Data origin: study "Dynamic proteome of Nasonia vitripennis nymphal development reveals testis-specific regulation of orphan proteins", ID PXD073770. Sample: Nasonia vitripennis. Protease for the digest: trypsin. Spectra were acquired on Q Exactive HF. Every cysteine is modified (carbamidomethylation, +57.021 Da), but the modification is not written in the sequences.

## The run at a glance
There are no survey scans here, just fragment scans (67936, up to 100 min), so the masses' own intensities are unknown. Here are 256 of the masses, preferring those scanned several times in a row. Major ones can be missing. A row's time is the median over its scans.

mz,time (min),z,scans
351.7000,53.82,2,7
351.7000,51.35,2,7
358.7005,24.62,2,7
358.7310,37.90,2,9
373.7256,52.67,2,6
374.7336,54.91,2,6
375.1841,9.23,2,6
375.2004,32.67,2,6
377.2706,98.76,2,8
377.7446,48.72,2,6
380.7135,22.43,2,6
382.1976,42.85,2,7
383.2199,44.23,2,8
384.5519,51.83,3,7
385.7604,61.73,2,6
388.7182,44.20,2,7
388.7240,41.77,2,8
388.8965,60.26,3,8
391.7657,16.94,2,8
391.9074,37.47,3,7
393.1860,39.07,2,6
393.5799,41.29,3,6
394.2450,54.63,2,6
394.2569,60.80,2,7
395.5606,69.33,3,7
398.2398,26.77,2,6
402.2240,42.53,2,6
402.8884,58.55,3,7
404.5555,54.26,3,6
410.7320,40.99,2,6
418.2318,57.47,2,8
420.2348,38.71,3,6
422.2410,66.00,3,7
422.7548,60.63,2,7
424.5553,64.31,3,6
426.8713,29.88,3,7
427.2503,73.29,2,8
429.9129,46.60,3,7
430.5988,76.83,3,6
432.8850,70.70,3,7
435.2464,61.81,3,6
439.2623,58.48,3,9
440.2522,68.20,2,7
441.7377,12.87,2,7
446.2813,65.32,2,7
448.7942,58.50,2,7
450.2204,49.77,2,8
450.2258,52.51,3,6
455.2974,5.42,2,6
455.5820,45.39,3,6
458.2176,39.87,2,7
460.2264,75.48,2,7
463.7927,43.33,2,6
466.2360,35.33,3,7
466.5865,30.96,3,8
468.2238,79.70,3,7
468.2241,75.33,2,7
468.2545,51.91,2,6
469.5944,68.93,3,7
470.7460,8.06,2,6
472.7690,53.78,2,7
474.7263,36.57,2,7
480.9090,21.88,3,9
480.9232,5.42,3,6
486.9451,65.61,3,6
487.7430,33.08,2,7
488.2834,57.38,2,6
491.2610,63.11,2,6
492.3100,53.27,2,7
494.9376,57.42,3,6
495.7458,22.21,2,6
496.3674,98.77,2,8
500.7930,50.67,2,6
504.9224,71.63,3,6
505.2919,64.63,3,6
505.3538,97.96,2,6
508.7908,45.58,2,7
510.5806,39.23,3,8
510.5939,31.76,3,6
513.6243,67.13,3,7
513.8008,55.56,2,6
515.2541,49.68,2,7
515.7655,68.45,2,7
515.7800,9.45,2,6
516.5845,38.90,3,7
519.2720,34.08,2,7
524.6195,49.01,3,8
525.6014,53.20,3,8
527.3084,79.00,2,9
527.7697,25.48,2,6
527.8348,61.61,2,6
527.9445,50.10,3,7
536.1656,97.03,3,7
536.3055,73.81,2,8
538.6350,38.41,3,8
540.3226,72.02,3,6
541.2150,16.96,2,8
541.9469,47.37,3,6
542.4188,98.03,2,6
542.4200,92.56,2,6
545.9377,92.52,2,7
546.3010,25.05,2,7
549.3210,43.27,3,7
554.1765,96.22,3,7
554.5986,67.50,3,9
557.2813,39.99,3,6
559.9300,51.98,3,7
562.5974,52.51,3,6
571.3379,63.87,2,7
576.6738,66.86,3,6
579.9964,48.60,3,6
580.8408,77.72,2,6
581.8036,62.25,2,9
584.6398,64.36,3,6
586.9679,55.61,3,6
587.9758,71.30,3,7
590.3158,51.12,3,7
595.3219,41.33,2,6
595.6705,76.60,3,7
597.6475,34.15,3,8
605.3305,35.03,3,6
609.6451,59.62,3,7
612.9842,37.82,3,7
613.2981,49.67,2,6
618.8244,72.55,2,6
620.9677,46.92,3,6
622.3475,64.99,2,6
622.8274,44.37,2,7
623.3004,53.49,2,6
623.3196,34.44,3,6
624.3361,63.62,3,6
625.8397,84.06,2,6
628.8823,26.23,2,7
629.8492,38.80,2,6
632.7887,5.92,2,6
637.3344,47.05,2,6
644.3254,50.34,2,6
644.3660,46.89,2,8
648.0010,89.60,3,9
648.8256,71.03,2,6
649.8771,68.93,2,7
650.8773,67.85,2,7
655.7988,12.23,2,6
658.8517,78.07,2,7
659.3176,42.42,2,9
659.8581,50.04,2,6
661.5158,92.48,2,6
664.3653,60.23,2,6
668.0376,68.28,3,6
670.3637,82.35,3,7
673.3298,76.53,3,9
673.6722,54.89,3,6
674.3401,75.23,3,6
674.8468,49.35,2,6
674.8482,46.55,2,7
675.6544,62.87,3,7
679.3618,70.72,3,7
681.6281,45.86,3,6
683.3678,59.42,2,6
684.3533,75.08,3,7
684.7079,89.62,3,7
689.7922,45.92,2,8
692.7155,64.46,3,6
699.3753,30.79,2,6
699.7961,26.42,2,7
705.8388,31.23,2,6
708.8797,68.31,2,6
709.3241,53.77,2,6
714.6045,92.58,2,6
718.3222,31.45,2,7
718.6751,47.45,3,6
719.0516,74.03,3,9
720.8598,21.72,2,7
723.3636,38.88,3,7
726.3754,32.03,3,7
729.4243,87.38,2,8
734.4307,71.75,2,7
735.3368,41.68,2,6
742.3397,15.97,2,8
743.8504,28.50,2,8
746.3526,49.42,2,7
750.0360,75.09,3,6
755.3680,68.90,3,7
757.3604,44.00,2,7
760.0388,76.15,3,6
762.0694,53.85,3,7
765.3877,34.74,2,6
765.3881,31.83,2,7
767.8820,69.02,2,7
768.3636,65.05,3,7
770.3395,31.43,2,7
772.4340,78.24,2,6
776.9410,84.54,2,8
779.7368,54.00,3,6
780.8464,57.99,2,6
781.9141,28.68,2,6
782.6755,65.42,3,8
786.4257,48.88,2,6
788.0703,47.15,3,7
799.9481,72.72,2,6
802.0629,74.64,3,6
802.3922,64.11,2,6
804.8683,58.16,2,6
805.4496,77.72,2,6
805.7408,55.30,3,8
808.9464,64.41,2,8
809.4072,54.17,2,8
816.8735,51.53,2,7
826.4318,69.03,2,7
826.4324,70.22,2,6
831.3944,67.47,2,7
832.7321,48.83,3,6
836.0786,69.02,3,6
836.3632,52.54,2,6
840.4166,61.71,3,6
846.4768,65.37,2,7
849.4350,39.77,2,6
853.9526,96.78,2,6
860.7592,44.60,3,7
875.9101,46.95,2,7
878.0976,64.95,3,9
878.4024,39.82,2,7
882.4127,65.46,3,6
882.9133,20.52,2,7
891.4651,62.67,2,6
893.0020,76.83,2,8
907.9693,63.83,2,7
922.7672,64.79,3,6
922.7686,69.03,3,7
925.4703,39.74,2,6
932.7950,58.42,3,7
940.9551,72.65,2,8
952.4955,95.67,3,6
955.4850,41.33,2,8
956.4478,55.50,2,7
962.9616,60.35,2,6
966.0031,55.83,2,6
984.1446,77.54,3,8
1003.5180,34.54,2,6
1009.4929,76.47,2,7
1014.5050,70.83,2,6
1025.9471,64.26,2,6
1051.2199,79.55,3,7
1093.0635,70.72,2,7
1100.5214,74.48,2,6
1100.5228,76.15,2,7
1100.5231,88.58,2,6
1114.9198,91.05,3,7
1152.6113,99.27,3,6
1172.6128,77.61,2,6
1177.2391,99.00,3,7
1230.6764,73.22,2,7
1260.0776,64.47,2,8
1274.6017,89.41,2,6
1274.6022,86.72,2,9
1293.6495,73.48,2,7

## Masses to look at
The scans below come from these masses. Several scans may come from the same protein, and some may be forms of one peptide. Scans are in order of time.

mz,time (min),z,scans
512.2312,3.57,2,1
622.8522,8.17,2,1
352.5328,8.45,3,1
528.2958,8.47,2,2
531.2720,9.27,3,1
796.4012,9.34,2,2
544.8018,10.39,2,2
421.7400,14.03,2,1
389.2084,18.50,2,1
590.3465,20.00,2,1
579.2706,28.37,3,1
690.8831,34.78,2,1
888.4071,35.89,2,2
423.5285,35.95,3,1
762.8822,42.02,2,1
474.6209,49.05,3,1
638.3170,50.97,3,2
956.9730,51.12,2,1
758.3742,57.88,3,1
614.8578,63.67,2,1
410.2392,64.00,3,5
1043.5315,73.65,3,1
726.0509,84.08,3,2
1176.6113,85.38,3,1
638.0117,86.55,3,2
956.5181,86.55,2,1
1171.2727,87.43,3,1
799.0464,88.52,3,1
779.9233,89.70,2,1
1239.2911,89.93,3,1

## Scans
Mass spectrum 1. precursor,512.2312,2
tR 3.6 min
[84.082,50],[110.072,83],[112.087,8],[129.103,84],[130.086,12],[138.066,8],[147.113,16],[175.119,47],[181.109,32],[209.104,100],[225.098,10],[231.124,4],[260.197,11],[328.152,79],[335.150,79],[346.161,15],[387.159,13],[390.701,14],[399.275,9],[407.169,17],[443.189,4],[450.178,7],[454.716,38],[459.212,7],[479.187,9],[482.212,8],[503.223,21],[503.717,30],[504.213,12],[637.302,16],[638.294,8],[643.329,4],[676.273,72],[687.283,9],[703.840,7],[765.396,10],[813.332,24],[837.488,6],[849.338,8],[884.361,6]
Potential peptides:
  DRDHMGHR (90%)
Source protein: RRM domain-containing protein (100115988, A0A7M7H952)
Matched peaks: 110.072 = immonium H | 112.087 = immonium R-NH3 | 175.119 = y1 | 387.159 = b3 | 454.716 = y7^2+ | 503.223 = precursor-H2O^2+ | 503.717 = precursor-NH3^2+ | 637.302 = y5 | 849.338 = b7

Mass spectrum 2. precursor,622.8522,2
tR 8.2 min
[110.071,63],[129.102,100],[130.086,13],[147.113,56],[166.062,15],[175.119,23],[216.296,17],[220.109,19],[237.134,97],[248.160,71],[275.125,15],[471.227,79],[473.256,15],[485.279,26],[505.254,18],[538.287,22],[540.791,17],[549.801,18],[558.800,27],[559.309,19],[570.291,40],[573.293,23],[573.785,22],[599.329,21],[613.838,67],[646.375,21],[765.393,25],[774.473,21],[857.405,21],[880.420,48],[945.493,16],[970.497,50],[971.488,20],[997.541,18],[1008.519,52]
Potential peptides:
  RAQDKPSTLTK (90%)
Source protein: TLC domain-containing protein (A0A7M7LMW6)
Matched peaks: 129.102 = y1-H2O | 130.086 = y1-NH3 | 147.113 = y1 | 248.160 = y2 | 471.227 = b4 | 540.791 = b10-H2O^2+ | 549.801 = b10^2+ | 599.329 = b5 | 613.838 = precursor-H2O^2+ | 646.375 = y6 | 765.393 = b7-H2O | 774.473 = y7 | 997.541 = b9

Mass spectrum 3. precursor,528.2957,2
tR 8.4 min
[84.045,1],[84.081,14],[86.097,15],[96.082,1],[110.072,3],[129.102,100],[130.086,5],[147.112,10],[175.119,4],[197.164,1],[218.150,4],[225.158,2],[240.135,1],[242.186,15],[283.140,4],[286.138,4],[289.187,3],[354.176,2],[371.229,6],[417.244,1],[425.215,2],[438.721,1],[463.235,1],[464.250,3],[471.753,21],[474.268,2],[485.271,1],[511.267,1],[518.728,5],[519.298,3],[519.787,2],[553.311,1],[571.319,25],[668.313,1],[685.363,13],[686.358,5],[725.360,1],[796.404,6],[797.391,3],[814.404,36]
Potential peptides:
  LKENPGQAAK (99%)
Source protein: V-type proton ATPase subunit H (100121857, A0A7M7LJL1)
Matched peaks: 84.045 = immonium E-H2O | 84.081 = immonium K-NH3 | 86.097 = immonium L/I | 129.102 = y1-H2O | 130.086 = y1-NH3 | 147.112 = y1 | 218.150 = y2 | 225.158 = b2-NH3 | 242.186 = b2 | 283.140 = internal-PGQ | 289.187 = y3 | 354.176 = internal-PGQA | 371.229 = b3 | 417.244 = y4 | 425.215 = internal-PGQAA | 463.235 = y9-NH3^2+ | 471.753 = y9^2+ | 474.268 = y5 | 485.271 = b4 | 519.787 = precursor-NH3^2+ | 571.319 = y6 | 685.363 = y7 | 814.404 = y8

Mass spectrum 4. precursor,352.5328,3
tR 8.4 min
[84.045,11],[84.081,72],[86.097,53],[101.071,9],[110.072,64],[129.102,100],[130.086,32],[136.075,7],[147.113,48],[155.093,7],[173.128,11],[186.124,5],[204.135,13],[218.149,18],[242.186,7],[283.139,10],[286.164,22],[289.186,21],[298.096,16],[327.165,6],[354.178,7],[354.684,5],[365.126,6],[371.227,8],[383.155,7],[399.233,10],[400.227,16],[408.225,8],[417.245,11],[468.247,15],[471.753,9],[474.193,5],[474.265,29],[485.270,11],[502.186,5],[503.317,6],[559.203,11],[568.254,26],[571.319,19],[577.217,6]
Same neutral mass as scan 3, in a different charge state and at about the same time. The peaks in common include that scan's b4, y1, y2, y3, y4, y5, y6 and y9^2+.
Potential peptides:
  LKENPGQAAK (99%)
Source protein: V-type proton ATPase subunit H (100121857, A0A7M7LJL1)
Matched peaks: 84.045 = immonium E-H2O | 84.081 = immonium K-NH3 | 86.097 = immonium L/I | 101.071 = immonium Q | 129.102 = y1-H2O | 130.086 = y1-NH3 | 147.113 = y1 | 218.149 = y2 | 242.186 = b2 | 283.139 = internal-PGQ | 286.164 = y6^2+ | 289.186 = y3 | 354.178 = internal-PGQA | 371.227 = b3 | 399.233 = y4-H2O | 417.245 = y4 | 468.247 = b4-NH3 | 471.753 = y9^2+ | 474.265 = y5 | 485.270 = b4 | 571.319 = y6

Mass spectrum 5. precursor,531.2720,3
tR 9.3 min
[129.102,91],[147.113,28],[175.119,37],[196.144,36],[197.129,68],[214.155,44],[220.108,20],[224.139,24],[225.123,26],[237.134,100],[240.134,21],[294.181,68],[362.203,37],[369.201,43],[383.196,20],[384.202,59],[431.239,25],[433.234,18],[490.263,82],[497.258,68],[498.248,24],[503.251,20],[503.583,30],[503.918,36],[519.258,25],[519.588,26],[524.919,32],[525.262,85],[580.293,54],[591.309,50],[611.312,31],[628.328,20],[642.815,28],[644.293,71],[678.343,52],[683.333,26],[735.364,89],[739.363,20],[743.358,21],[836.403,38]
Potential peptides:
  QLEKEQTGSTGASGAK (90%)
Source protein: V-type proton ATPase subunit H (100121857, A0A7M7LJL1)
Matched peaks: 129.102 = y1-H2O | 147.113 = y1 | 214.155 = a2 | 224.139 = b2-H2O | 225.123 = b2-NH3 | 362.203 = y4 | 433.234 = y5 | 490.263 = y6 | 525.262 = precursor-H2O^3+ | 580.293 = b11^2+ | 591.309 = y7 | 611.312 = y13^2+ | 628.328 = b5 | 678.343 = y8 | 735.364 = y9 | 739.363 = b6-NH3 | 836.403 = y10
Looks chimeric with: QLKDSQM(ox)VM(ox)QGHR [z=3] - 175.119 = y1 | 369.201 = y3 | 497.258 = y4 | 644.293 = y5 | 743.358 = y6

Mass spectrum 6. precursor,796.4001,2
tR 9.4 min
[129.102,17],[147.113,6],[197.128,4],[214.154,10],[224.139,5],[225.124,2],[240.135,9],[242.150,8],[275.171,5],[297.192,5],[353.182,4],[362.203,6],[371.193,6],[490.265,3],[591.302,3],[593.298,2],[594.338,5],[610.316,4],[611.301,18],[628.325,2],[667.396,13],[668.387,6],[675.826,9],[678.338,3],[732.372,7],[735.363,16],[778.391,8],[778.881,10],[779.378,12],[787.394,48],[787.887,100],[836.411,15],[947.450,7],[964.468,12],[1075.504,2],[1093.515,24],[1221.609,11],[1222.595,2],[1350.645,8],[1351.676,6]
The same neutral mass as scan 5, at another charge and at about the same time. The peaks in common include scan 5's y1, y4, y6, y7, y8, y9, y10 and y13^2+.
Potential peptides:
  QLEKEQTGSTGASGAK (99%)
Source protein: V-type proton ATPase subunit H (100121857, A0A7M7LJL1)
Matched peaks: 129.102 = y1-H2O | 147.113 = y1 | 214.154 = a2 | 224.139 = b2-H2O | 225.124 = b2-NH3 | 242.150 = b2 | 275.171 = y3 | 353.182 = b3-H2O | 362.203 = y4 | 371.193 = b3 | 490.265 = y6 | 591.302 = y7 | 610.316 = b5-H2O | 611.301 = y13^2+ | 628.325 = b5 | 675.826 = y14^2+ | 678.338 = y8 | 732.372 = y15^2+ | 735.363 = y9 | 787.394 = precursor-H2O^2+ | 787.887 = precursor-NH3^2+ | 836.411 = y10 | 947.450 = y11-NH3 | 964.468 = y11 | 1075.504 = y12-H2O | 1093.515 = y12 | 1221.609 = y13 | 1350.645 = y14

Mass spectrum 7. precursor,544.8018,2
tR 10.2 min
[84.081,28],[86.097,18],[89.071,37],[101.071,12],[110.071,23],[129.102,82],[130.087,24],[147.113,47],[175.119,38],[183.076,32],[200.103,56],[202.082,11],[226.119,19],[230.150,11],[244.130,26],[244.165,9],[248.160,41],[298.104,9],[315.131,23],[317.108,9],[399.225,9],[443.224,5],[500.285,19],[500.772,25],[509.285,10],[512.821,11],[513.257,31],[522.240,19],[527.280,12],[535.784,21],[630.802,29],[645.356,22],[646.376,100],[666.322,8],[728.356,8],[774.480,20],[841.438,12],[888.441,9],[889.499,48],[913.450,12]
Against scan 2, this peptide measures about 156.10 Da lighter. Recurring here: scan 2's y1, y2 and y6. Shifted by that mass: that scan's b4 to 315.131 (b3 here), b5 to 443.224 (b4 here), b9 to 841.438 (b8 here).
Potential peptides:
  AQDKPSTLTK (99%)
Source protein: TLC domain-containing protein (A0A7M7LMW6)
Matched peaks: 84.081 = immonium K-NH3 | 86.097 = immonium L/I | 101.071 = immonium Q | 129.102 = y1-H2O | 130.087 = y1-NH3 | 147.113 = y1 | 183.076 = b2-NH3 | 200.103 = b2 | 230.150 = y2-H2O | 244.130 = internal-DK | 248.160 = y2 | 298.104 = b3-NH3 | 315.131 = b3 | 399.225 = internal-PSTL | 443.224 = b4 | 500.772 = y9-NH3^2+ | 509.285 = y9^2+ | 646.376 = y6 | 728.356 = b7 | 841.438 = b8 | 889.499 = y8

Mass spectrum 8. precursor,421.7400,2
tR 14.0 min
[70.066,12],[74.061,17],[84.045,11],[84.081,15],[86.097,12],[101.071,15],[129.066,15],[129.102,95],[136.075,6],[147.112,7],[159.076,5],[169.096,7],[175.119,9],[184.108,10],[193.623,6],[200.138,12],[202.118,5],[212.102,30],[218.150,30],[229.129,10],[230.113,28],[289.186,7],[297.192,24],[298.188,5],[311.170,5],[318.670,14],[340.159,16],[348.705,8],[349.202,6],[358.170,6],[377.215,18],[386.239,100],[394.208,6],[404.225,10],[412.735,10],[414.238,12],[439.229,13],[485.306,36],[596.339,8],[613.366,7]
Potential peptides:
  AGTQVPAKA (99%)
Source protein: V-type proton ATPase subunit H (100121857, A0A7M7LJL1)
Matched peaks: 70.066 = immonium P | 74.061 = immonium T | 84.045 = immonium Q-NH3 | 84.081 = immonium K-NH3 | 101.071 = a2 | 129.066 = b2 | 159.076 = internal-GT | 169.096 = internal-PA | 193.623 = y4^2+ | 200.138 = y2-H2O | 202.118 = a3 | 212.102 = b3-H2O | 218.150 = y2 | 230.113 = b3 | 289.186 = y3 | 297.192 = internal-PAK | 340.159 = b4-H2O | 348.705 = y7-H2O^2+ | 358.170 = b4 | 377.215 = b8^2+ | 386.239 = y4 | 412.735 = precursor-H2O^2+ | 439.229 = b5-H2O | 485.306 = y5 | 596.339 = y6-NH3 | 613.366 = y6

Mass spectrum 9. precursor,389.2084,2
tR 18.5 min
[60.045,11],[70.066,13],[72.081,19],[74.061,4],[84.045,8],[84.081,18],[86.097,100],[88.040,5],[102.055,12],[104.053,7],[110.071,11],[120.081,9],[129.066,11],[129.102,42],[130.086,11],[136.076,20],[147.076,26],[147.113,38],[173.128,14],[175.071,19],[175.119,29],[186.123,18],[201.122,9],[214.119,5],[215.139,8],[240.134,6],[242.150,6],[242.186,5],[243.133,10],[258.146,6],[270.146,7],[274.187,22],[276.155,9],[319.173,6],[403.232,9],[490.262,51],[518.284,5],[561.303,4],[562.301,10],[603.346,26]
Potential peptides:
  SSLSEVR (99%)
Source protein: RRM domain-containing protein (100115988, A0A7M7H952)
Matched peaks: 60.045 = a1 | 72.081 = immonium V | 84.045 = immonium E-H2O | 86.097 = immonium L/I | 102.055 = immonium E | 147.076 = a2 | 173.128 = internal-SL-CO | 175.071 = b2 | 175.119 = y1 | 201.122 = internal-SL | 270.146 = b3-H2O | 274.187 = y2 | 403.232 = y3 | 490.262 = y4 | 603.346 = y5

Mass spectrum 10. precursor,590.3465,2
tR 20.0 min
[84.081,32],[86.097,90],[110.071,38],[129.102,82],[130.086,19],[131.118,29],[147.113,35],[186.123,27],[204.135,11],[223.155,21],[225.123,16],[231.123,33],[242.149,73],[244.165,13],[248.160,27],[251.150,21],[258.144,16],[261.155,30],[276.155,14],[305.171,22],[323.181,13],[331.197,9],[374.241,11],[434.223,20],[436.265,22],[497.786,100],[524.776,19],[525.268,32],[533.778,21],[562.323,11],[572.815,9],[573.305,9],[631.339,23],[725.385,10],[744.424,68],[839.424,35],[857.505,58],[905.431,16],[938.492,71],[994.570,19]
Potential peptides:
  GKHIIEQLGGK (99%)
Source protein: V-type proton ATPase subunit H (100121857, A0A7M7LJL1)
Matched peaks: 84.081 = immonium K-NH3 | 86.097 = immonium L/I | 110.071 = immonium H | 129.102 = y1-H2O | 130.086 = y1-NH3 | 147.113 = y1 | 186.123 = b2 | 204.135 = y2 | 223.155 = internal-HI-CO | 251.150 = internal-HI | 261.155 = y3 | 305.171 = b3-H2O | 323.181 = b3 | 374.241 = y4 | 436.265 = b4 | 497.786 = y9^2+ | 631.339 = y6 | 744.424 = y7 | 857.505 = y8 | 994.570 = y9
Looks chimeric with: IQVNYKGETK [z=2] - 242.149 = b2 | 248.160 = y2 | 434.223 = y4 | 725.385 = y6 | 839.424 = y7 | 938.492 = y8

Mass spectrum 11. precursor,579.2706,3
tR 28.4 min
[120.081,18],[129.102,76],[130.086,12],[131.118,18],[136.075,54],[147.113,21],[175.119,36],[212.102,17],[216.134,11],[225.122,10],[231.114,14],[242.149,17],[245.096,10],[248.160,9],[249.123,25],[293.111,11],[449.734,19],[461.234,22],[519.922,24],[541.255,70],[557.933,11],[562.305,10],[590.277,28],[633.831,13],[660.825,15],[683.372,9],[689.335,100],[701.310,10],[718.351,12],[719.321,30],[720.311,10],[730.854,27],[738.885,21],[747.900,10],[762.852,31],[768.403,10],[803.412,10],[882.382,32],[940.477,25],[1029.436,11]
Potential peptides:
  GGPM(ox)GGFNQRPAPYDR (90%)
Source protein: RRM domain-containing protein (100115988, A0A7M7H952)
Matched peaks: 120.081 = immonium F | 136.075 = immonium Y | 175.119 = y1 | 212.102 = b3 | 541.255 = y14^3+ | 557.933 = precursor-CH4SO^3+ | 660.825 = y11^2+ | 689.335 = y12^2+ | 718.351 = y6 | 730.854 = y13-CH4SO^2+ | 762.852 = y13^2+

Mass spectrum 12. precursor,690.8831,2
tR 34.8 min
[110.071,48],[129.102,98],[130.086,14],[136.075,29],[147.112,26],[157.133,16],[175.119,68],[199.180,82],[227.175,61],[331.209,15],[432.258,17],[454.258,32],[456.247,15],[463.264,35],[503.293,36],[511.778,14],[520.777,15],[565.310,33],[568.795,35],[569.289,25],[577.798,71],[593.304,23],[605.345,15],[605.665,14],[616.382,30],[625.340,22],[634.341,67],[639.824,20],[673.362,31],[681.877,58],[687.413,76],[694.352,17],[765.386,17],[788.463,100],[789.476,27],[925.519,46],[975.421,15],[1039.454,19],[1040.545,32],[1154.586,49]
Potential peptides:
  ILNDHTALATGVR (99%)
Source protein: Pre-mRNA-processing factor 19 (A0A7M7Q106)
Matched peaks: 110.071 = immonium H | 175.119 = y1 | 199.180 = a2 | 227.175 = b2 | 331.209 = y3 | 432.258 = y4 | 454.258 = y9-H2O^2+ | 456.247 = b4 | 463.264 = y9^2+ | 503.293 = y5 | 520.777 = y10^2+ | 565.310 = a5 | 568.795 = y11-H2O^2+ | 569.289 = y11-NH3^2+ | 577.798 = y11^2+ | 593.304 = b5 | 616.382 = y6 | 625.340 = y12-H2O^2+ | 634.341 = y12^2+ | 681.877 = precursor-H2O^2+ | 687.413 = y7 | 694.352 = b6 | 765.386 = b7 | 788.463 = y8 | 925.519 = y9 | 1040.545 = y10 | 1154.586 = y11

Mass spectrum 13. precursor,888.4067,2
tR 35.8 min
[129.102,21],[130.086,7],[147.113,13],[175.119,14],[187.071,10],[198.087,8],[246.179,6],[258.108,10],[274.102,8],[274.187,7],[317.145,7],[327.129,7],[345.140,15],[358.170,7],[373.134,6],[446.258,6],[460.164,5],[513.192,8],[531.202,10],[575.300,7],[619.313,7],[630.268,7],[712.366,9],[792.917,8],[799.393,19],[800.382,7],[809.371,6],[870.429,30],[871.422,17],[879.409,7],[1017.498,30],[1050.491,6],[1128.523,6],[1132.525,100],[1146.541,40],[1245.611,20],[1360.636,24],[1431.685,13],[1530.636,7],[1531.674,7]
Potential peptides:
  ASGEADVEFASHEEAVK (99%)
Source protein: RRM domain-containing protein (100115988, A0A7M7H952)
Matched peaks: 129.102 = y1-H2O | 130.086 = y1-NH3 | 147.113 = y1 | 187.071 = internal-GE | 198.087 = b3-H2O | 246.179 = y2 | 258.108 = internal-GEA | 274.102 = internal-SGE | 317.145 = a4 | 327.129 = b4-H2O | 345.140 = b4 | 373.134 = internal-GEAD | 446.258 = y4 | 513.192 = b6-H2O | 531.202 = b6 | 575.300 = y5 | 630.268 = b7 | 712.366 = y6 | 799.393 = y7 | 809.371 = y15^2+ | 870.429 = y8 | 879.409 = precursor-H2O^2+ | 1017.498 = y9 | 1128.523 = y10-H2O | 1146.541 = y10 | 1245.611 = y11 | 1360.636 = y12 | 1431.685 = y13 | 1530.636 = b15

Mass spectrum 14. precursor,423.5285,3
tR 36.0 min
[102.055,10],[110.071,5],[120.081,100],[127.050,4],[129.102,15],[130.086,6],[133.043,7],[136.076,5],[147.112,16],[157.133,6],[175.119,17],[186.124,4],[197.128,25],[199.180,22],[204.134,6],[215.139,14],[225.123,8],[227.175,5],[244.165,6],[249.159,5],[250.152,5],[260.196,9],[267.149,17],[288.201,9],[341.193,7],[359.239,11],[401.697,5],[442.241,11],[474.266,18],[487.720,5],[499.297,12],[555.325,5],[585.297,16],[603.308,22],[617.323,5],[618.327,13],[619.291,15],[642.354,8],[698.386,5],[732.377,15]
Potential peptides:
  FFGDCSITHGK (99%)
Source protein: RRM domain-containing protein (100115988, A0A7M7H952)
Matched peaks: 110.071 = immonium H | 120.081 = immonium F | 129.102 = y1-H2O | 130.086 = y1-NH3 | 133.043 = immonium C(cam) | 147.112 = y1 | 186.124 = y2-H2O | 204.134 = y2 | 267.149 = a2 | 341.193 = y3 | 401.697 = y7^2+ | 442.241 = y4 | 487.720 = y9^2+ | 555.325 = y5 | 642.354 = y6

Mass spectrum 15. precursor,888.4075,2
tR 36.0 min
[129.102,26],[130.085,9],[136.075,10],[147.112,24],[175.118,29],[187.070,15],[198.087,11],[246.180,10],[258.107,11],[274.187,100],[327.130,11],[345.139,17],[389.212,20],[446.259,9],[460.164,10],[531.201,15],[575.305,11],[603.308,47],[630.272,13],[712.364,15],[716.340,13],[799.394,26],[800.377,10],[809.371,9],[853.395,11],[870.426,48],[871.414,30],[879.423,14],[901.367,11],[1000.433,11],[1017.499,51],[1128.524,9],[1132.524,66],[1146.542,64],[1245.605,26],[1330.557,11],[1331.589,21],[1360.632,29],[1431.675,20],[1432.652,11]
Same precursor as scan 13 and at about the same time. The peaks in common include scan 13's y7, y8, y9, y10, y11, y12, y13 and y15^2+.
Potential peptides:
  ASGEADVEFASHEEAVK (99%)
Source protein: RRM domain-containing protein (100115988, A0A7M7H952)
Matched peaks: 129.102 = y1-H2O | 130.085 = y1-NH3 | 147.112 = y1 | 187.070 = internal-GE | 198.087 = b3-H2O | 246.180 = y2 | 258.107 = internal-GEA | 327.130 = b4-H2O | 345.139 = b4 | 446.259 = y4 | 531.201 = b6 | 575.305 = y5 | 630.272 = b7 | 712.364 = y6 | 716.340 = y13^2+ | 799.394 = y7 | 800.377 = y15-H2O^2+ | 809.371 = y15^2+ | 853.395 = y8-NH3 | 870.426 = y8 | 1017.499 = y9 | 1128.524 = y10-H2O | 1146.542 = y10 | 1245.605 = y11 | 1330.557 = b13 | 1360.632 = y12 | 1431.675 = y13

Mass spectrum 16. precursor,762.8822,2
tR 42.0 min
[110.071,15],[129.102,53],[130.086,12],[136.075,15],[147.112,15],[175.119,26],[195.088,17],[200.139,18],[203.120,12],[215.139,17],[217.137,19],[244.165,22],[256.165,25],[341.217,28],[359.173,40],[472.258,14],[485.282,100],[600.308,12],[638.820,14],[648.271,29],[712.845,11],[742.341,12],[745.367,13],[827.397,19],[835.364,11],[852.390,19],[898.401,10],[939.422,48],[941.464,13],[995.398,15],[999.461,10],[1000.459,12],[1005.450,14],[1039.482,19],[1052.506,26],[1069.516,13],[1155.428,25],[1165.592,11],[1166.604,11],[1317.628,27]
Potential peptides:
  VMQLLSHDDPNVR with an M+1 precursor (99%)
Source protein: V-type proton ATPase subunit H (100121857, A0A7M7LJL1)
Matched peaks: 110.071 = immonium H | 175.119 = y1 | 203.120 = a2 | 359.173 = b3 | 472.258 = b4 | 485.282 = y4 | 600.308 = y5 | 638.820 = y11-NH3^2+ | 712.845 = y12^2+ | 835.364 = y7-NH3 | 852.390 = y7 | 939.422 = y8 | 1039.482 = b9 | 1052.506 = y9 | 1165.592 = y10 | 1166.604 = y10 isotope

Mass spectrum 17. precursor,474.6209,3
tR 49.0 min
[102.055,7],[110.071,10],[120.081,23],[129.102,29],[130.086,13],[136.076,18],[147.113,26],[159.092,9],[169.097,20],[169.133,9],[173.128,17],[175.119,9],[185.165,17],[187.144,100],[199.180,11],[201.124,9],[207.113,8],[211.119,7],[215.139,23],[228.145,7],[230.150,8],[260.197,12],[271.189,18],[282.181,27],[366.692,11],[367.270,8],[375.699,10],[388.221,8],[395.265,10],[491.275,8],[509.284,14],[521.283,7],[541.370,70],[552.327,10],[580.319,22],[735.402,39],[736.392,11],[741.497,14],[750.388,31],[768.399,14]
Potential peptides:
  ARPPSATSIPAILK (99%)
Source protein: Pre-mRNA-processing factor 19 (A0A7M7Q106)
Matched peaks: 129.102 = y1-H2O | 130.086 = y1-NH3 | 147.113 = y1 | 169.097 = internal-PA | 173.128 = internal-SI-CO | 187.144 = y3^2+ | 201.124 = internal-SI | 211.119 = b2-NH3 | 228.145 = b2 | 260.197 = y2 | 271.189 = y5^2+ | 282.181 = internal-IPA | 375.699 = b8-H2O^2+ | 395.265 = internal-IPAI | 491.275 = b5-H2O | 509.284 = b5 | 541.370 = y5 | 552.327 = a6 | 580.319 = b6 | 750.388 = b8-H2O | 768.399 = b8

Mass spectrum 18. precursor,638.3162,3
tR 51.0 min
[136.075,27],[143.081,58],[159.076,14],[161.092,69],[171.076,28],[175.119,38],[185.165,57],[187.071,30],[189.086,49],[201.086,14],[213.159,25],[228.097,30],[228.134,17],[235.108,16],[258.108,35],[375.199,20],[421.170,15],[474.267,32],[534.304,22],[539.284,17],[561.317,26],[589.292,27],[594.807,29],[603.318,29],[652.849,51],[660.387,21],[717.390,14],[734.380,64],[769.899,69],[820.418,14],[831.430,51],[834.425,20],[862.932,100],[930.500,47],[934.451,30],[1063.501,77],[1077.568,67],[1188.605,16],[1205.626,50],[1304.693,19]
Potential peptides:
  STGEAYVQFVNKDVAER (99%)
Source protein: RRM domain-containing protein (100115988, A0A7M7H952)
Matched peaks: 136.075 = immonium Y | 159.076 = internal-TG | 161.092 = a2 | 171.076 = b2-H2O | 175.119 = y1 | 187.071 = internal-GE | 189.086 = b2 | 201.086 = internal-EA | 228.097 = b3-H2O | 228.134 = internal-VQ | 235.108 = internal-AY | 258.108 = internal-GEA | 375.199 = y3 | 421.170 = internal-GEAY | 474.267 = y4 | 539.284 = y9^2+ | 589.292 = y5 | 594.807 = y10-NH3^2+ | 603.318 = y10^2+ | 652.849 = y11^2+ | 717.390 = y6 | 734.380 = y12^2+ | 769.899 = y13^2+ | 831.430 = y7 | 834.425 = y14^2+ | 862.932 = y15^2+ | 930.500 = y8 | 1077.568 = y9 | 1188.605 = y10-NH3 | 1205.626 = y10 | 1304.693 = y11

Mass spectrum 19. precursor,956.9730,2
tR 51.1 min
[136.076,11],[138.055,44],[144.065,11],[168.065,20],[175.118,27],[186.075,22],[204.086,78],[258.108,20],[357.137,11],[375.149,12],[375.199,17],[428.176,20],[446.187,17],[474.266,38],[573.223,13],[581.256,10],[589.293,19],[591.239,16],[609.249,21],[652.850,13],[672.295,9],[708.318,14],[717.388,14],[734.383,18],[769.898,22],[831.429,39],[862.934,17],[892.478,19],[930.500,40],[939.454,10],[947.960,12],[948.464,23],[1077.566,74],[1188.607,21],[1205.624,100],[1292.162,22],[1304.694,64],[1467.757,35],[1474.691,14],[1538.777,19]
Same neutral mass as scan 18, at another charge and at about the same time. Recurring here: that scan's y8, y9, y10, y11, y11^2+, y12^2+, y13^2+ and y15^2+.
Potential peptides:
  STGEAYVQFVNKDVAER (99%)
Source protein: RRM domain-containing protein (100115988, A0A7M7H952)
Matched peaks: 136.076 = immonium Y | 175.118 = y1 | 258.108 = internal-GEA | 357.137 = b4-H2O | 375.149 = b4 | 375.199 = y3 | 428.176 = b5-H2O | 446.187 = b5 | 474.266 = y4 | 581.256 = a6 | 589.293 = y5 | 591.239 = b6-H2O | 609.249 = b6 | 652.850 = y11^2+ | 708.318 = b7 | 717.388 = y6 | 734.383 = y12^2+ | 769.898 = y13^2+ | 831.429 = y7 | 862.934 = y15^2+ | 930.500 = y8 | 947.960 = precursor-H2O^2+ | 948.464 = precursor-NH3^2+ | 1077.566 = y9 | 1188.607 = y10-NH3 | 1205.624 = y10 | 1304.694 = y11 | 1467.757 = y12

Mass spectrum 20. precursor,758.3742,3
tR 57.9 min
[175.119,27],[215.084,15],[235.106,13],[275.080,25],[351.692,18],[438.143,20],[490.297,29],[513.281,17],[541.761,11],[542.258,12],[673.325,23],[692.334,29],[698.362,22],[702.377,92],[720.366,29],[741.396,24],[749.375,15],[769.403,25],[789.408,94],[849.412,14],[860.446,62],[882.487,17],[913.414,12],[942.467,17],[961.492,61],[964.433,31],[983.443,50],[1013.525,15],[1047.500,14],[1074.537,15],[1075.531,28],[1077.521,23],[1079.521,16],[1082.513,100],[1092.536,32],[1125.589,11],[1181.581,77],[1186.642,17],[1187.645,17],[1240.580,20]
Potential peptides:
  VIYHPEEDVVMTASPDTTIR (99%)
Source protein: Pre-mRNA-processing factor 19 (A0A7M7Q106)
Matched peaks: 175.119 = y1 | 351.692 = y6^2+ | 490.297 = y4 | 513.281 = b4 | 541.761 = b9^2+ | 542.258 = b9^2+ isotope | 702.377 = y6 | 789.408 = y7 | 860.446 = y8 | 961.492 = y9 | 983.443 = b8 | 1082.513 = b9 | 1092.536 = y10 | 1181.581 = b10

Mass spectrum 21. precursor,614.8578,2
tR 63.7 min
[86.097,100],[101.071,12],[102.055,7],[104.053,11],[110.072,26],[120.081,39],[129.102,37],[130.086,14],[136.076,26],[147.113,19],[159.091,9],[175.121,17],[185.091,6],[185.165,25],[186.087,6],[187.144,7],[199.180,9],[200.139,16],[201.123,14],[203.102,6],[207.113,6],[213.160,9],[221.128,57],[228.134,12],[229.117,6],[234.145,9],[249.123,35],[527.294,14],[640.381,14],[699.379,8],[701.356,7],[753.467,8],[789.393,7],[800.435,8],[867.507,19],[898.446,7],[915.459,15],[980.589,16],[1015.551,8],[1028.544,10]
Potential peptides:
  TFLNLLGHVSK (99%)
Source protein: V-type proton ATPase subunit H (100121857, A0A7M7LJL1)
Matched peaks: 86.097 = immonium L/I | 110.072 = immonium H | 120.081 = immonium F | 129.102 = y1-H2O | 130.086 = y1-NH3 | 147.113 = y1 | 200.139 = internal-LN-CO | 221.128 = a2 | 228.134 = internal-LN | 234.145 = y2 | 249.123 = b2 | 527.294 = y5 | 640.381 = y6 | 753.467 = y7 | 867.507 = y8 | 980.589 = y9
Looks chimeric with: TTIDTFYTIR [z=2] - 175.121 = y1 | 203.102 = b2 | 699.379 = y5 | 800.435 = y6 | 915.459 = y7 | 1028.544 = y8

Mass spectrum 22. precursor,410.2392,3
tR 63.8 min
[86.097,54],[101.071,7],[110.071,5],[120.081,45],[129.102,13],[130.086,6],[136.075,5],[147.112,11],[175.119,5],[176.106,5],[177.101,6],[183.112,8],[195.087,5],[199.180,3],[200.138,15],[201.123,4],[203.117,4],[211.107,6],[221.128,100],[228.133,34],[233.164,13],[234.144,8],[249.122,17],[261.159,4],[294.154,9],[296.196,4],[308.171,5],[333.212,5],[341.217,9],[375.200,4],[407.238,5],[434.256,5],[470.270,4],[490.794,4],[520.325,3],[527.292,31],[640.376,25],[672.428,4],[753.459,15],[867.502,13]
The same neutral mass as scan 21, at another charge and at about the same time. Recurring here: that scan's b2, y1, y2, y5, y6, y7 and y8.
Potential peptides:
  TFLNLLGHVSK (99%)
Source protein: V-type proton ATPase subunit H (100121857, A0A7M7LJL1)
Matched peaks: 86.097 = immonium L/I | 110.071 = immonium H | 120.081 = immonium F | 129.102 = y1-H2O | 130.086 = y1-NH3 | 147.112 = y1 | 195.087 = internal-GH | 200.138 = internal-LN-CO | 221.128 = a2 | 228.133 = internal-LN | 233.164 = internal-FL-CO | 234.144 = y2 | 249.122 = b2 | 261.159 = internal-FL | 294.154 = internal-GHV | 308.171 = internal-LGH | 333.212 = y3 | 341.217 = internal-LNL | 375.200 = internal-FLN | 407.238 = internal-LGHV | 434.256 = y8^2+ | 470.270 = y4 | 490.794 = y9^2+ | 527.292 = y5 | 640.376 = y6 | 753.459 = y7 | 867.502 = y8

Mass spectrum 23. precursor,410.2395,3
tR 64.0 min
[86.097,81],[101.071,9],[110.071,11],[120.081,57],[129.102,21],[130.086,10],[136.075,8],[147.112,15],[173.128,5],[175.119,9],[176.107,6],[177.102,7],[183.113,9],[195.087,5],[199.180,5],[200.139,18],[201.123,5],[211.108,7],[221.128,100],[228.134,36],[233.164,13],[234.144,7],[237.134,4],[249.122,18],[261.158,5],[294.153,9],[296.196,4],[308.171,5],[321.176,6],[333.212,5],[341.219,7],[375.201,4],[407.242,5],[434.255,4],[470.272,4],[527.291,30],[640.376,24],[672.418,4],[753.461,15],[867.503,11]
The same precursor as scan 22 and at about the same time. The peaks in common include that scan's y2, y3, y4, y5, y6, y7, y8 and y8^2+.
Potential peptides:
  TFLNLLGHVSK (99%)
Source protein: V-type proton ATPase subunit H (100121857, A0A7M7LJL1)
Matched peaks: 86.097 = immonium L/I | 110.071 = immonium H | 120.081 = immonium F | 129.102 = y1-H2O | 130.086 = y1-NH3 | 147.112 = y1 | 195.087 = internal-GH | 200.139 = internal-LN-CO | 221.128 = a2 | 228.134 = internal-LN | 233.164 = internal-FL-CO | 234.144 = y2 | 237.134 = internal-HV | 249.122 = b2 | 261.158 = internal-FL | 294.153 = internal-GHV | 308.171 = internal-LGH | 333.212 = y3 | 341.219 = internal-LNL | 375.201 = internal-FLN | 407.242 = internal-LGHV | 434.255 = y8^2+ | 470.272 = y4 | 527.291 = y5 | 640.376 = y6 | 753.461 = y7 | 867.503 = y8

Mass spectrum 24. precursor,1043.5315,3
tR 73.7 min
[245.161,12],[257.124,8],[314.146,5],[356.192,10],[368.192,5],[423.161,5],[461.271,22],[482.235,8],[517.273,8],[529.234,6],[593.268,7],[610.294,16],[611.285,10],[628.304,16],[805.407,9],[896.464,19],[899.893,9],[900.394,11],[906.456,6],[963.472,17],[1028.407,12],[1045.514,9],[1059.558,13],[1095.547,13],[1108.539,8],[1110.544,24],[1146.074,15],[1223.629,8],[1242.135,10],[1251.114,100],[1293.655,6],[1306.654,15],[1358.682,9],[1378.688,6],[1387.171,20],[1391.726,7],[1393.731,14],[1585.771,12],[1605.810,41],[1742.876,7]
Potential peptides:
  VAGQGSQPLTTAQFHPDGLIFGTGTADSQVK (90%)
Source protein: Pre-mRNA-processing factor 19 (A0A7M7Q106)
Matched peaks: 257.124 = internal-AGQ | 314.146 = internal-AGQG | 356.192 = b4 | 461.271 = y4 | 482.235 = y10^2+ | 610.294 = b7-H2O | 611.285 = b7-NH3 | 628.304 = b7 | 805.407 = y8 | 906.456 = y9 | 963.472 = y10 | 1095.547 = y21^2+ | 1110.544 = y11 | 1146.074 = y22^2+ | 1223.629 = y12 | 1242.135 = y24-H2O^2+ | 1306.654 = y25-NH3^2+ | 1358.682 = y26^2+ | 1378.688 = y27-NH3^2+ | 1387.171 = y27^2+ | 1393.731 = y14 | 1605.810 = y16 | 1742.876 = y17

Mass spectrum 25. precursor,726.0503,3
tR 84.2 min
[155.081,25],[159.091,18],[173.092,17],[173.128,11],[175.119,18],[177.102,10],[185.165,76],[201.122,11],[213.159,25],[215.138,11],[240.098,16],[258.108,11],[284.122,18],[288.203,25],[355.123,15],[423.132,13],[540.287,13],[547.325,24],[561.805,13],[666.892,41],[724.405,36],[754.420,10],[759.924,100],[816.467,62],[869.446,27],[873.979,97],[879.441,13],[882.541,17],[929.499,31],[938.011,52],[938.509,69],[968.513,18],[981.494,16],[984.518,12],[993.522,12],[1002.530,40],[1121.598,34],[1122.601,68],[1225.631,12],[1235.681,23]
Potential peptides:
  ATEQDIADFFRPLSPISIR (99%)
Source protein: RRM domain-containing protein (100115988, A0A7M7H952)
Matched peaks: 155.081 = b2-H2O | 173.092 = b2 | 173.128 = internal-LS-CO | 175.119 = y1 | 201.122 = internal-LS | 240.098 = internal-EQ-H2O | 258.108 = internal-EQ | 284.122 = b3-H2O | 288.203 = y2 | 666.892 = y11^2+ | 724.405 = y12^2+ | 759.924 = y13^2+ | 816.467 = y14^2+ | 873.979 = y15^2+ | 882.541 = y8 | 929.499 = y16-NH3^2+ | 938.011 = y16^2+ | 938.509 = y16^2+ isotope | 993.522 = y17-H2O^2+ | 1002.530 = y17^2+

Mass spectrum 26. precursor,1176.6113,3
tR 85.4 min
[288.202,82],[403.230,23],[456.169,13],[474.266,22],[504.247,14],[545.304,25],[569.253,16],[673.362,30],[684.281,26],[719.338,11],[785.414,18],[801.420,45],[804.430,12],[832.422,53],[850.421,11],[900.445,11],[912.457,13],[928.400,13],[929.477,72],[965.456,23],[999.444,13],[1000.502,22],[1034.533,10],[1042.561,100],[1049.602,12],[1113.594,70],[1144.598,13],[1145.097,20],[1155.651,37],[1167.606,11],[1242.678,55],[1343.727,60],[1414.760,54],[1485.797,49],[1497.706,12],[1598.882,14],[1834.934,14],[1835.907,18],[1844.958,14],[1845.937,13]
Potential peptides:
  TNIKDM(ox)IPALPDENIDMLAATSILQQQAADIR with an M+2 precursor (95%)
Source protein: V-type proton ATPase subunit H (100121857, A0A7M7LJL1)
Matched peaks: 288.202 = y2 | 403.230 = y3 | 456.169 = internal-PDEN | 474.266 = y4 | 504.247 = internal-IKDM(ox) | 545.304 = y5 | 569.253 = internal-PDENI | 673.362 = y6 | 684.281 = internal-PDENID | 719.338 = b6 | 801.420 = y7 | 804.430 = a7 | 832.422 = b7 | 929.477 = b8 | 1000.502 = b9 | 1042.561 = y9 | 1049.602 = b10-CH4SO | 1113.594 = b10 | 1155.651 = y10 | 1242.678 = y11 | 1343.727 = y12 | 1414.760 = y13 | 1485.797 = y14 | 1598.882 = y15 | 1844.958 = y17

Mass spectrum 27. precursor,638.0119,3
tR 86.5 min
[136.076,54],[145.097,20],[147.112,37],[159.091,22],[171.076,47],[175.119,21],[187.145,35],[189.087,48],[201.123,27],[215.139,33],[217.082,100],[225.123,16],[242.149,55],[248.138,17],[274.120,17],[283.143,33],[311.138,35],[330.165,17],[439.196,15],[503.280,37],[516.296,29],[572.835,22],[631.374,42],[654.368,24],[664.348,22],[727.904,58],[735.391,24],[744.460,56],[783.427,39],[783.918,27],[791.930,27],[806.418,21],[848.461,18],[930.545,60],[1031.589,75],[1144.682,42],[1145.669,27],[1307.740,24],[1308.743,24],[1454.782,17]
Potential peptides:
  TDLQFYLTWLKDQLK (99%)
Source protein: V-type proton ATPase subunit H (100121857, A0A7M7LJL1)
Matched peaks: 136.076 = immonium Y | 147.112 = y1 | 159.091 = immonium W | 187.145 = internal-LT-CO | 189.087 = a2 | 215.139 = internal-LT | 217.082 = b2 | 242.149 = internal-LQ | 283.143 = internal-FY-CO | 311.138 = internal-FY | 330.165 = b3 | 439.196 = internal-QFY | 503.280 = y4 | 516.296 = y8^2+ | 572.835 = y9^2+ | 631.374 = y5 | 654.368 = y10^2+ | 727.904 = y11^2+ | 744.460 = y6 | 783.427 = y12-NH3^2+ | 791.930 = y12^2+ | 848.461 = y13^2+ | 930.545 = y7 | 1031.589 = y8 | 1144.682 = y9 | 1307.740 = y10 | 1308.743 = y10 isotope | 1454.782 = y11

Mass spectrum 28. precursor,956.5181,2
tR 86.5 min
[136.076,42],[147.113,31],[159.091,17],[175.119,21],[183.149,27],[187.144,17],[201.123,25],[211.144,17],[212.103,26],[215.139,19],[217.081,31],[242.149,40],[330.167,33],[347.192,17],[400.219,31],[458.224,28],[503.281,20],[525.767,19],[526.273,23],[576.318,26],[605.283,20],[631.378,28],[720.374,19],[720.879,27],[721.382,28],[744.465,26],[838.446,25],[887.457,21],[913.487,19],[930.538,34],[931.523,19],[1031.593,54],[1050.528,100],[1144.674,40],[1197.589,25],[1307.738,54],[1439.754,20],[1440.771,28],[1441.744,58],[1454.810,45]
The same neutral mass as scan 27, in a different charge state and at about the same time. The peaks in common include that scan's y4, y5, y6, y7, y8, y9, y10 and y11.
Potential peptides:
  TDLQFYLTWLKDQLK (99%)
Source protein: V-type proton ATPase subunit H (100121857, A0A7M7LJL1)
Matched peaks: 136.076 = immonium Y | 147.113 = y1 | 159.091 = immonium W | 187.144 = internal-LT-CO | 215.139 = internal-LT | 217.081 = b2 | 242.149 = internal-LQ | 330.167 = b3 | 458.224 = b4 | 503.281 = y4 | 605.283 = b5 | 631.378 = y5 | 744.465 = y6 | 930.538 = y7 | 1031.593 = y8 | 1144.674 = y9 | 1307.738 = y10 | 1454.810 = y11
Looks chimeric with: GDKVPNPIQFFEEGNFPDYVMQGIK [z=3] - 400.219 = b4 | 576.318 = y5 | 838.446 = y7 | 1050.528 = y9

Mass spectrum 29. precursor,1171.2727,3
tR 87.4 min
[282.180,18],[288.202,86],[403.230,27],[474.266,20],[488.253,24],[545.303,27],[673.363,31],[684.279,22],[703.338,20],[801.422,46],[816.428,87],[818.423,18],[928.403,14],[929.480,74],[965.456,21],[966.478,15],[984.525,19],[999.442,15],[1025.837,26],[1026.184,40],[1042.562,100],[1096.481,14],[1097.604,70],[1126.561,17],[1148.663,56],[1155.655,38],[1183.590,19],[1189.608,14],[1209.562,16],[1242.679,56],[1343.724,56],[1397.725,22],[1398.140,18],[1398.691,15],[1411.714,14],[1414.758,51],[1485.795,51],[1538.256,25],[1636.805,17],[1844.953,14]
Potential peptides:
  TNIKDMIPALPDENIDMLAATSILQQQAADIR with an M+2 precursor (90%)
  TNIKDMIPALPDEN(deam)IDMLAATSILQQQAADIR with an M+1 precursor (10%)
The extra dalton could be deamidation or an isotope peak.
Source protein: V-type proton ATPase subunit H (100121857, A0A7M7LJL1)
Matched peaks under the best match: 282.180 = internal-IPA | 288.202 = y2 | 403.230 = y3 | 474.266 = y4 | 488.253 = internal-IKDM | 545.303 = y5 | 673.363 = y6 | 684.279 = internal-PDENID | 703.338 = b6 | 801.422 = y7 | 816.428 = b7 | 929.480 = y8 | 984.525 = b9 | 1042.562 = y9 | 1097.604 = b10 | 1155.655 = y10 | 1242.679 = y11 | 1343.724 = y12 | 1397.725 = y13-NH3 | 1414.758 = y13 | 1485.795 = y14 | 1844.953 = y17

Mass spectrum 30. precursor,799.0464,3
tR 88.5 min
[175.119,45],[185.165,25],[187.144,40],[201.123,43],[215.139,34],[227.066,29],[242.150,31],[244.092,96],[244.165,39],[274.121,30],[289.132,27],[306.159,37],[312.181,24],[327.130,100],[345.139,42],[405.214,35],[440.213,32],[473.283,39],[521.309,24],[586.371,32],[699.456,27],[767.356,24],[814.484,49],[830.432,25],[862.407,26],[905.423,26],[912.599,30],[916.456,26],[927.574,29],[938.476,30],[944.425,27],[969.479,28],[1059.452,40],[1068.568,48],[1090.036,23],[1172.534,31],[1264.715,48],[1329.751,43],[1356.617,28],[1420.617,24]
Potential peptides:
  DQTIQYILTM(ox)IDDM(ox)LQEHR (99%)
Source protein: V-type proton ATPase subunit H (100121857, A0A7M7LJL1)
Matched peaks: 175.119 = y1 | 227.066 = b2-NH3 | 244.092 = b2 | 327.130 = b3-H2O | 345.139 = b3 | 405.214 = internal-IQY | 440.213 = b4-H2O | 767.356 = y12^2+ | 905.423 = y14^2+ | 944.425 = y7 | 1059.452 = y8 | 1172.534 = y9 | 1356.617 = y11-CH4SO | 1420.617 = y11

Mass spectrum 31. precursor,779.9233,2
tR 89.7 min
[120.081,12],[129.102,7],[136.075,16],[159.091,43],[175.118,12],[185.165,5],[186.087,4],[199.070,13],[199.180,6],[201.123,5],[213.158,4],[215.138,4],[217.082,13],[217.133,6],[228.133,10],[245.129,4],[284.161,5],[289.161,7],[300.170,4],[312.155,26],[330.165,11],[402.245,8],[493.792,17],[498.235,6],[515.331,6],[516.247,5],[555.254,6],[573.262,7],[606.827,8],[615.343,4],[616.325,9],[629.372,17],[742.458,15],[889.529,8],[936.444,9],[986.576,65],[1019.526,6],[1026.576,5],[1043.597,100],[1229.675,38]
Potential peptides:
  ESIWGPFLNLLNR (99%)
Source protein: V-type proton ATPase subunit H (100121857, A0A7M7LJL1)
Matched peaks: 120.081 = immonium F | 159.091 = immonium W | 175.118 = y1 | 199.070 = b2-H2O | 201.123 = internal-SI | 217.082 = b2 | 217.133 = internal-PF-CO | 228.133 = internal-LN | 245.129 = internal-PF | 289.161 = y2 | 300.170 = internal-IW | 312.155 = b3-H2O | 330.165 = b3 | 402.245 = y3 | 493.792 = y8^2+ | 498.235 = b4-H2O | 515.331 = y4 | 516.247 = b4 | 555.254 = b5-H2O | 573.262 = b5 | 606.827 = y10-NH3^2+ | 615.343 = y10^2+ | 629.372 = y5 | 742.458 = y6 | 889.529 = y7 | 986.576 = y8 | 1026.576 = y9-NH3 | 1043.597 = y9 | 1229.675 = y10

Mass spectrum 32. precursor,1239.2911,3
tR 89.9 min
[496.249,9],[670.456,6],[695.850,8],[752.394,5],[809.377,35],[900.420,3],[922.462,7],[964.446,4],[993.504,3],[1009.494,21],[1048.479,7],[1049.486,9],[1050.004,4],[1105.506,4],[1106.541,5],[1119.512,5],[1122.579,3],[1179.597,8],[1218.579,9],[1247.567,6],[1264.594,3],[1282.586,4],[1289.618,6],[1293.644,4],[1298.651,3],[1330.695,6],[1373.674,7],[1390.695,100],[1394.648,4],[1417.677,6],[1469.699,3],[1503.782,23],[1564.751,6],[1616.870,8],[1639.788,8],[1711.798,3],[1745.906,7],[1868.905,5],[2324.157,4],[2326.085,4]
Potential peptides:
  GLPFGCSKEEIAQFFSGLEILPNGISLPTDYTGR with an M+2 precursor (99%)
Source protein: RRM domain-containing protein (100115988, A0A7M7H952)
Matched peaks: 496.249 = y4 | 695.850 = y13^2+ | 752.394 = y14^2+ | 809.377 = y7 | 922.462 = y8 | 993.504 = y19-NH3^2+ | 1009.494 = y9 | 1105.506 = b10 | 1122.579 = y10 | 1179.597 = y11 | 1218.579 = b11 | 1289.618 = b12 | 1293.644 = y12 | 1373.674 = y13-NH3 | 1390.695 = y13 | 1417.677 = b13 | 1503.782 = y14 | 1564.751 = b14 | 1616.870 = y15 | 1711.798 = b15 | 1745.906 = y16 | 2324.157 = b21

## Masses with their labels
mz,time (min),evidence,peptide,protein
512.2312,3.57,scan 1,DRDHMGHR,RRM domain-containing protein (A0A7M7H952)
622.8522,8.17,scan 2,RAQDKPSTLTK,TLC domain-containing protein (A0A7M7LMW6)
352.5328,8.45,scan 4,LKENPGQAAK,V-type proton ATPase subunit H (A0A7M7LJL1)
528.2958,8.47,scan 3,LKENPGQAAK,V-type proton ATPase subunit H (A0A7M7LJL1)
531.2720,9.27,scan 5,QLEKEQTGSTGASGAK,V-type proton ATPase subunit H (A0A7M7LJL1)
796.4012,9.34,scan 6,QLEKEQTGSTGASGAK,V-type proton ATPase subunit H (A0A7M7LJL1)
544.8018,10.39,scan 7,AQDKPSTLTK,TLC domain-containing protein (A0A7M7LMW6)
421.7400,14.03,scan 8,AGTQVPAKA,V-type proton ATPase subunit H (A0A7M7LJL1)
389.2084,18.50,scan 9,SSLSEVR,RRM domain-containing protein (A0A7M7H952)
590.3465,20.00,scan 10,GKHIIEQLGGK,V-type proton ATPase subunit H (A0A7M7LJL1)
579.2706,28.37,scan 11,GGPM(ox)GGFNQRPAPYDR,RRM domain-containing protein (A0A7M7H952)
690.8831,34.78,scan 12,ILNDHTALATGVR,Pre-mRNA-processing factor 19 (A0A7M7Q106)
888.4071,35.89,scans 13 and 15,ASGEADVEFASHEEAVK,RRM domain-containing protein (A0A7M7H952)
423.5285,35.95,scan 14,FFGDCSITHGK,RRM domain-containing protein (A0A7M7H952)
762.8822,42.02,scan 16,VMQLLSHDDPNVR with an M+1 precursor,V-type proton ATPase subunit H (A0A7M7LJL1)
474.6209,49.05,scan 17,ARPPSATSIPAILK,Pre-mRNA-processing factor 19 (A0A7M7Q106)
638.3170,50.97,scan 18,STGEAYVQFVNKDVAER,RRM domain-containing protein (A0A7M7H952)
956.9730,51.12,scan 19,STGEAYVQFVNKDVAER,RRM domain-containing protein (A0A7M7H952)
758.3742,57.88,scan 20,VIYHPEEDVVMTASPDTTIR,Pre-mRNA-processing factor 19 (A0A7M7Q106)
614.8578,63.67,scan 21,TFLNLLGHVSK,V-type proton ATPase subunit H (A0A7M7LJL1)
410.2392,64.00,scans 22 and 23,TFLNLLGHVSK,V-type proton ATPase subunit H (A0A7M7LJL1)
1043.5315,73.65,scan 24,VAGQGSQPLTTAQFHPDGLIFGTGTADSQVK,Pre-mRNA-processing factor 19 (A0A7M7Q106)
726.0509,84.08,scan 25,ATEQDIADFFRPLSPISIR,RRM domain-containing protein (A0A7M7H952)
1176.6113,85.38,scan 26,TNIKDM(ox)IPALPDENIDMLAATSILQQQAADIR with an M+2 precursor,V-type proton ATPase subunit H (A0A7M7LJL1)
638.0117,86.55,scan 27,TDLQFYLTWLKDQLK,V-type proton ATPase subunit H (A0A7M7LJL1)
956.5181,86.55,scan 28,TDLQFYLTWLKDQLK,V-type proton ATPase subunit H (A0A7M7LJL1)
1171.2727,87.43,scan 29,TNIKDMIPALPDENIDMLAATSILQQQAADIR with an M+2 precursor,V-type proton ATPase subunit H (A0A7M7LJL1)
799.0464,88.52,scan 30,DQTIQYILTM(ox)IDDM(ox)LQEHR,V-type proton ATPase subunit H (A0A7M7LJL1)
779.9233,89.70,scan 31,ESIWGPFLNLLNR,V-type proton ATPase subunit H (A0A7M7LJL1)
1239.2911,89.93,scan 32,GLPFGCSKEEIAQFFSGLEILPNGISLPTDYTGR with an M+2 precursor,RRM domain-containing protein (A0A7M7H952)

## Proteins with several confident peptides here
- Scans 1, 9, 11, 13, 14, 15, 18, 19, 25 and 32: 8 peptides of RRM domain-containing protein (100115988, A0A7M7H952). These scans cover residues 32-42, 76-83, 119-169, 188-194, 203-218, 307-325 and 334-350 of its 563 residues.
- Scans 2 and 7: 2 peptides of TLC domain-containing protein (A0A7M7LMW6). These scans cover residues 122-132 of its 373 residues.
- Scans 3, 4, 5, 6, 8, 10, 16, 21, 22, 23, 26, 27, 28, 29, 30 and 31: 10 peptides of V-type proton ATPase subunit H (100121857, A0A7M7LJL1). These scans cover residues 5-36, 74-113, 128-140, 167-181, 414-424, 427-439 and 460-484 of its 484 residues.
- Scans 12, 17, 20 and 24: 4 peptides of Pre-mRNA-processing factor 19 (A0A7M7Q106). These scans cover residues 63-76, 269-288, 343-373 and 468-480 of its 503 residues.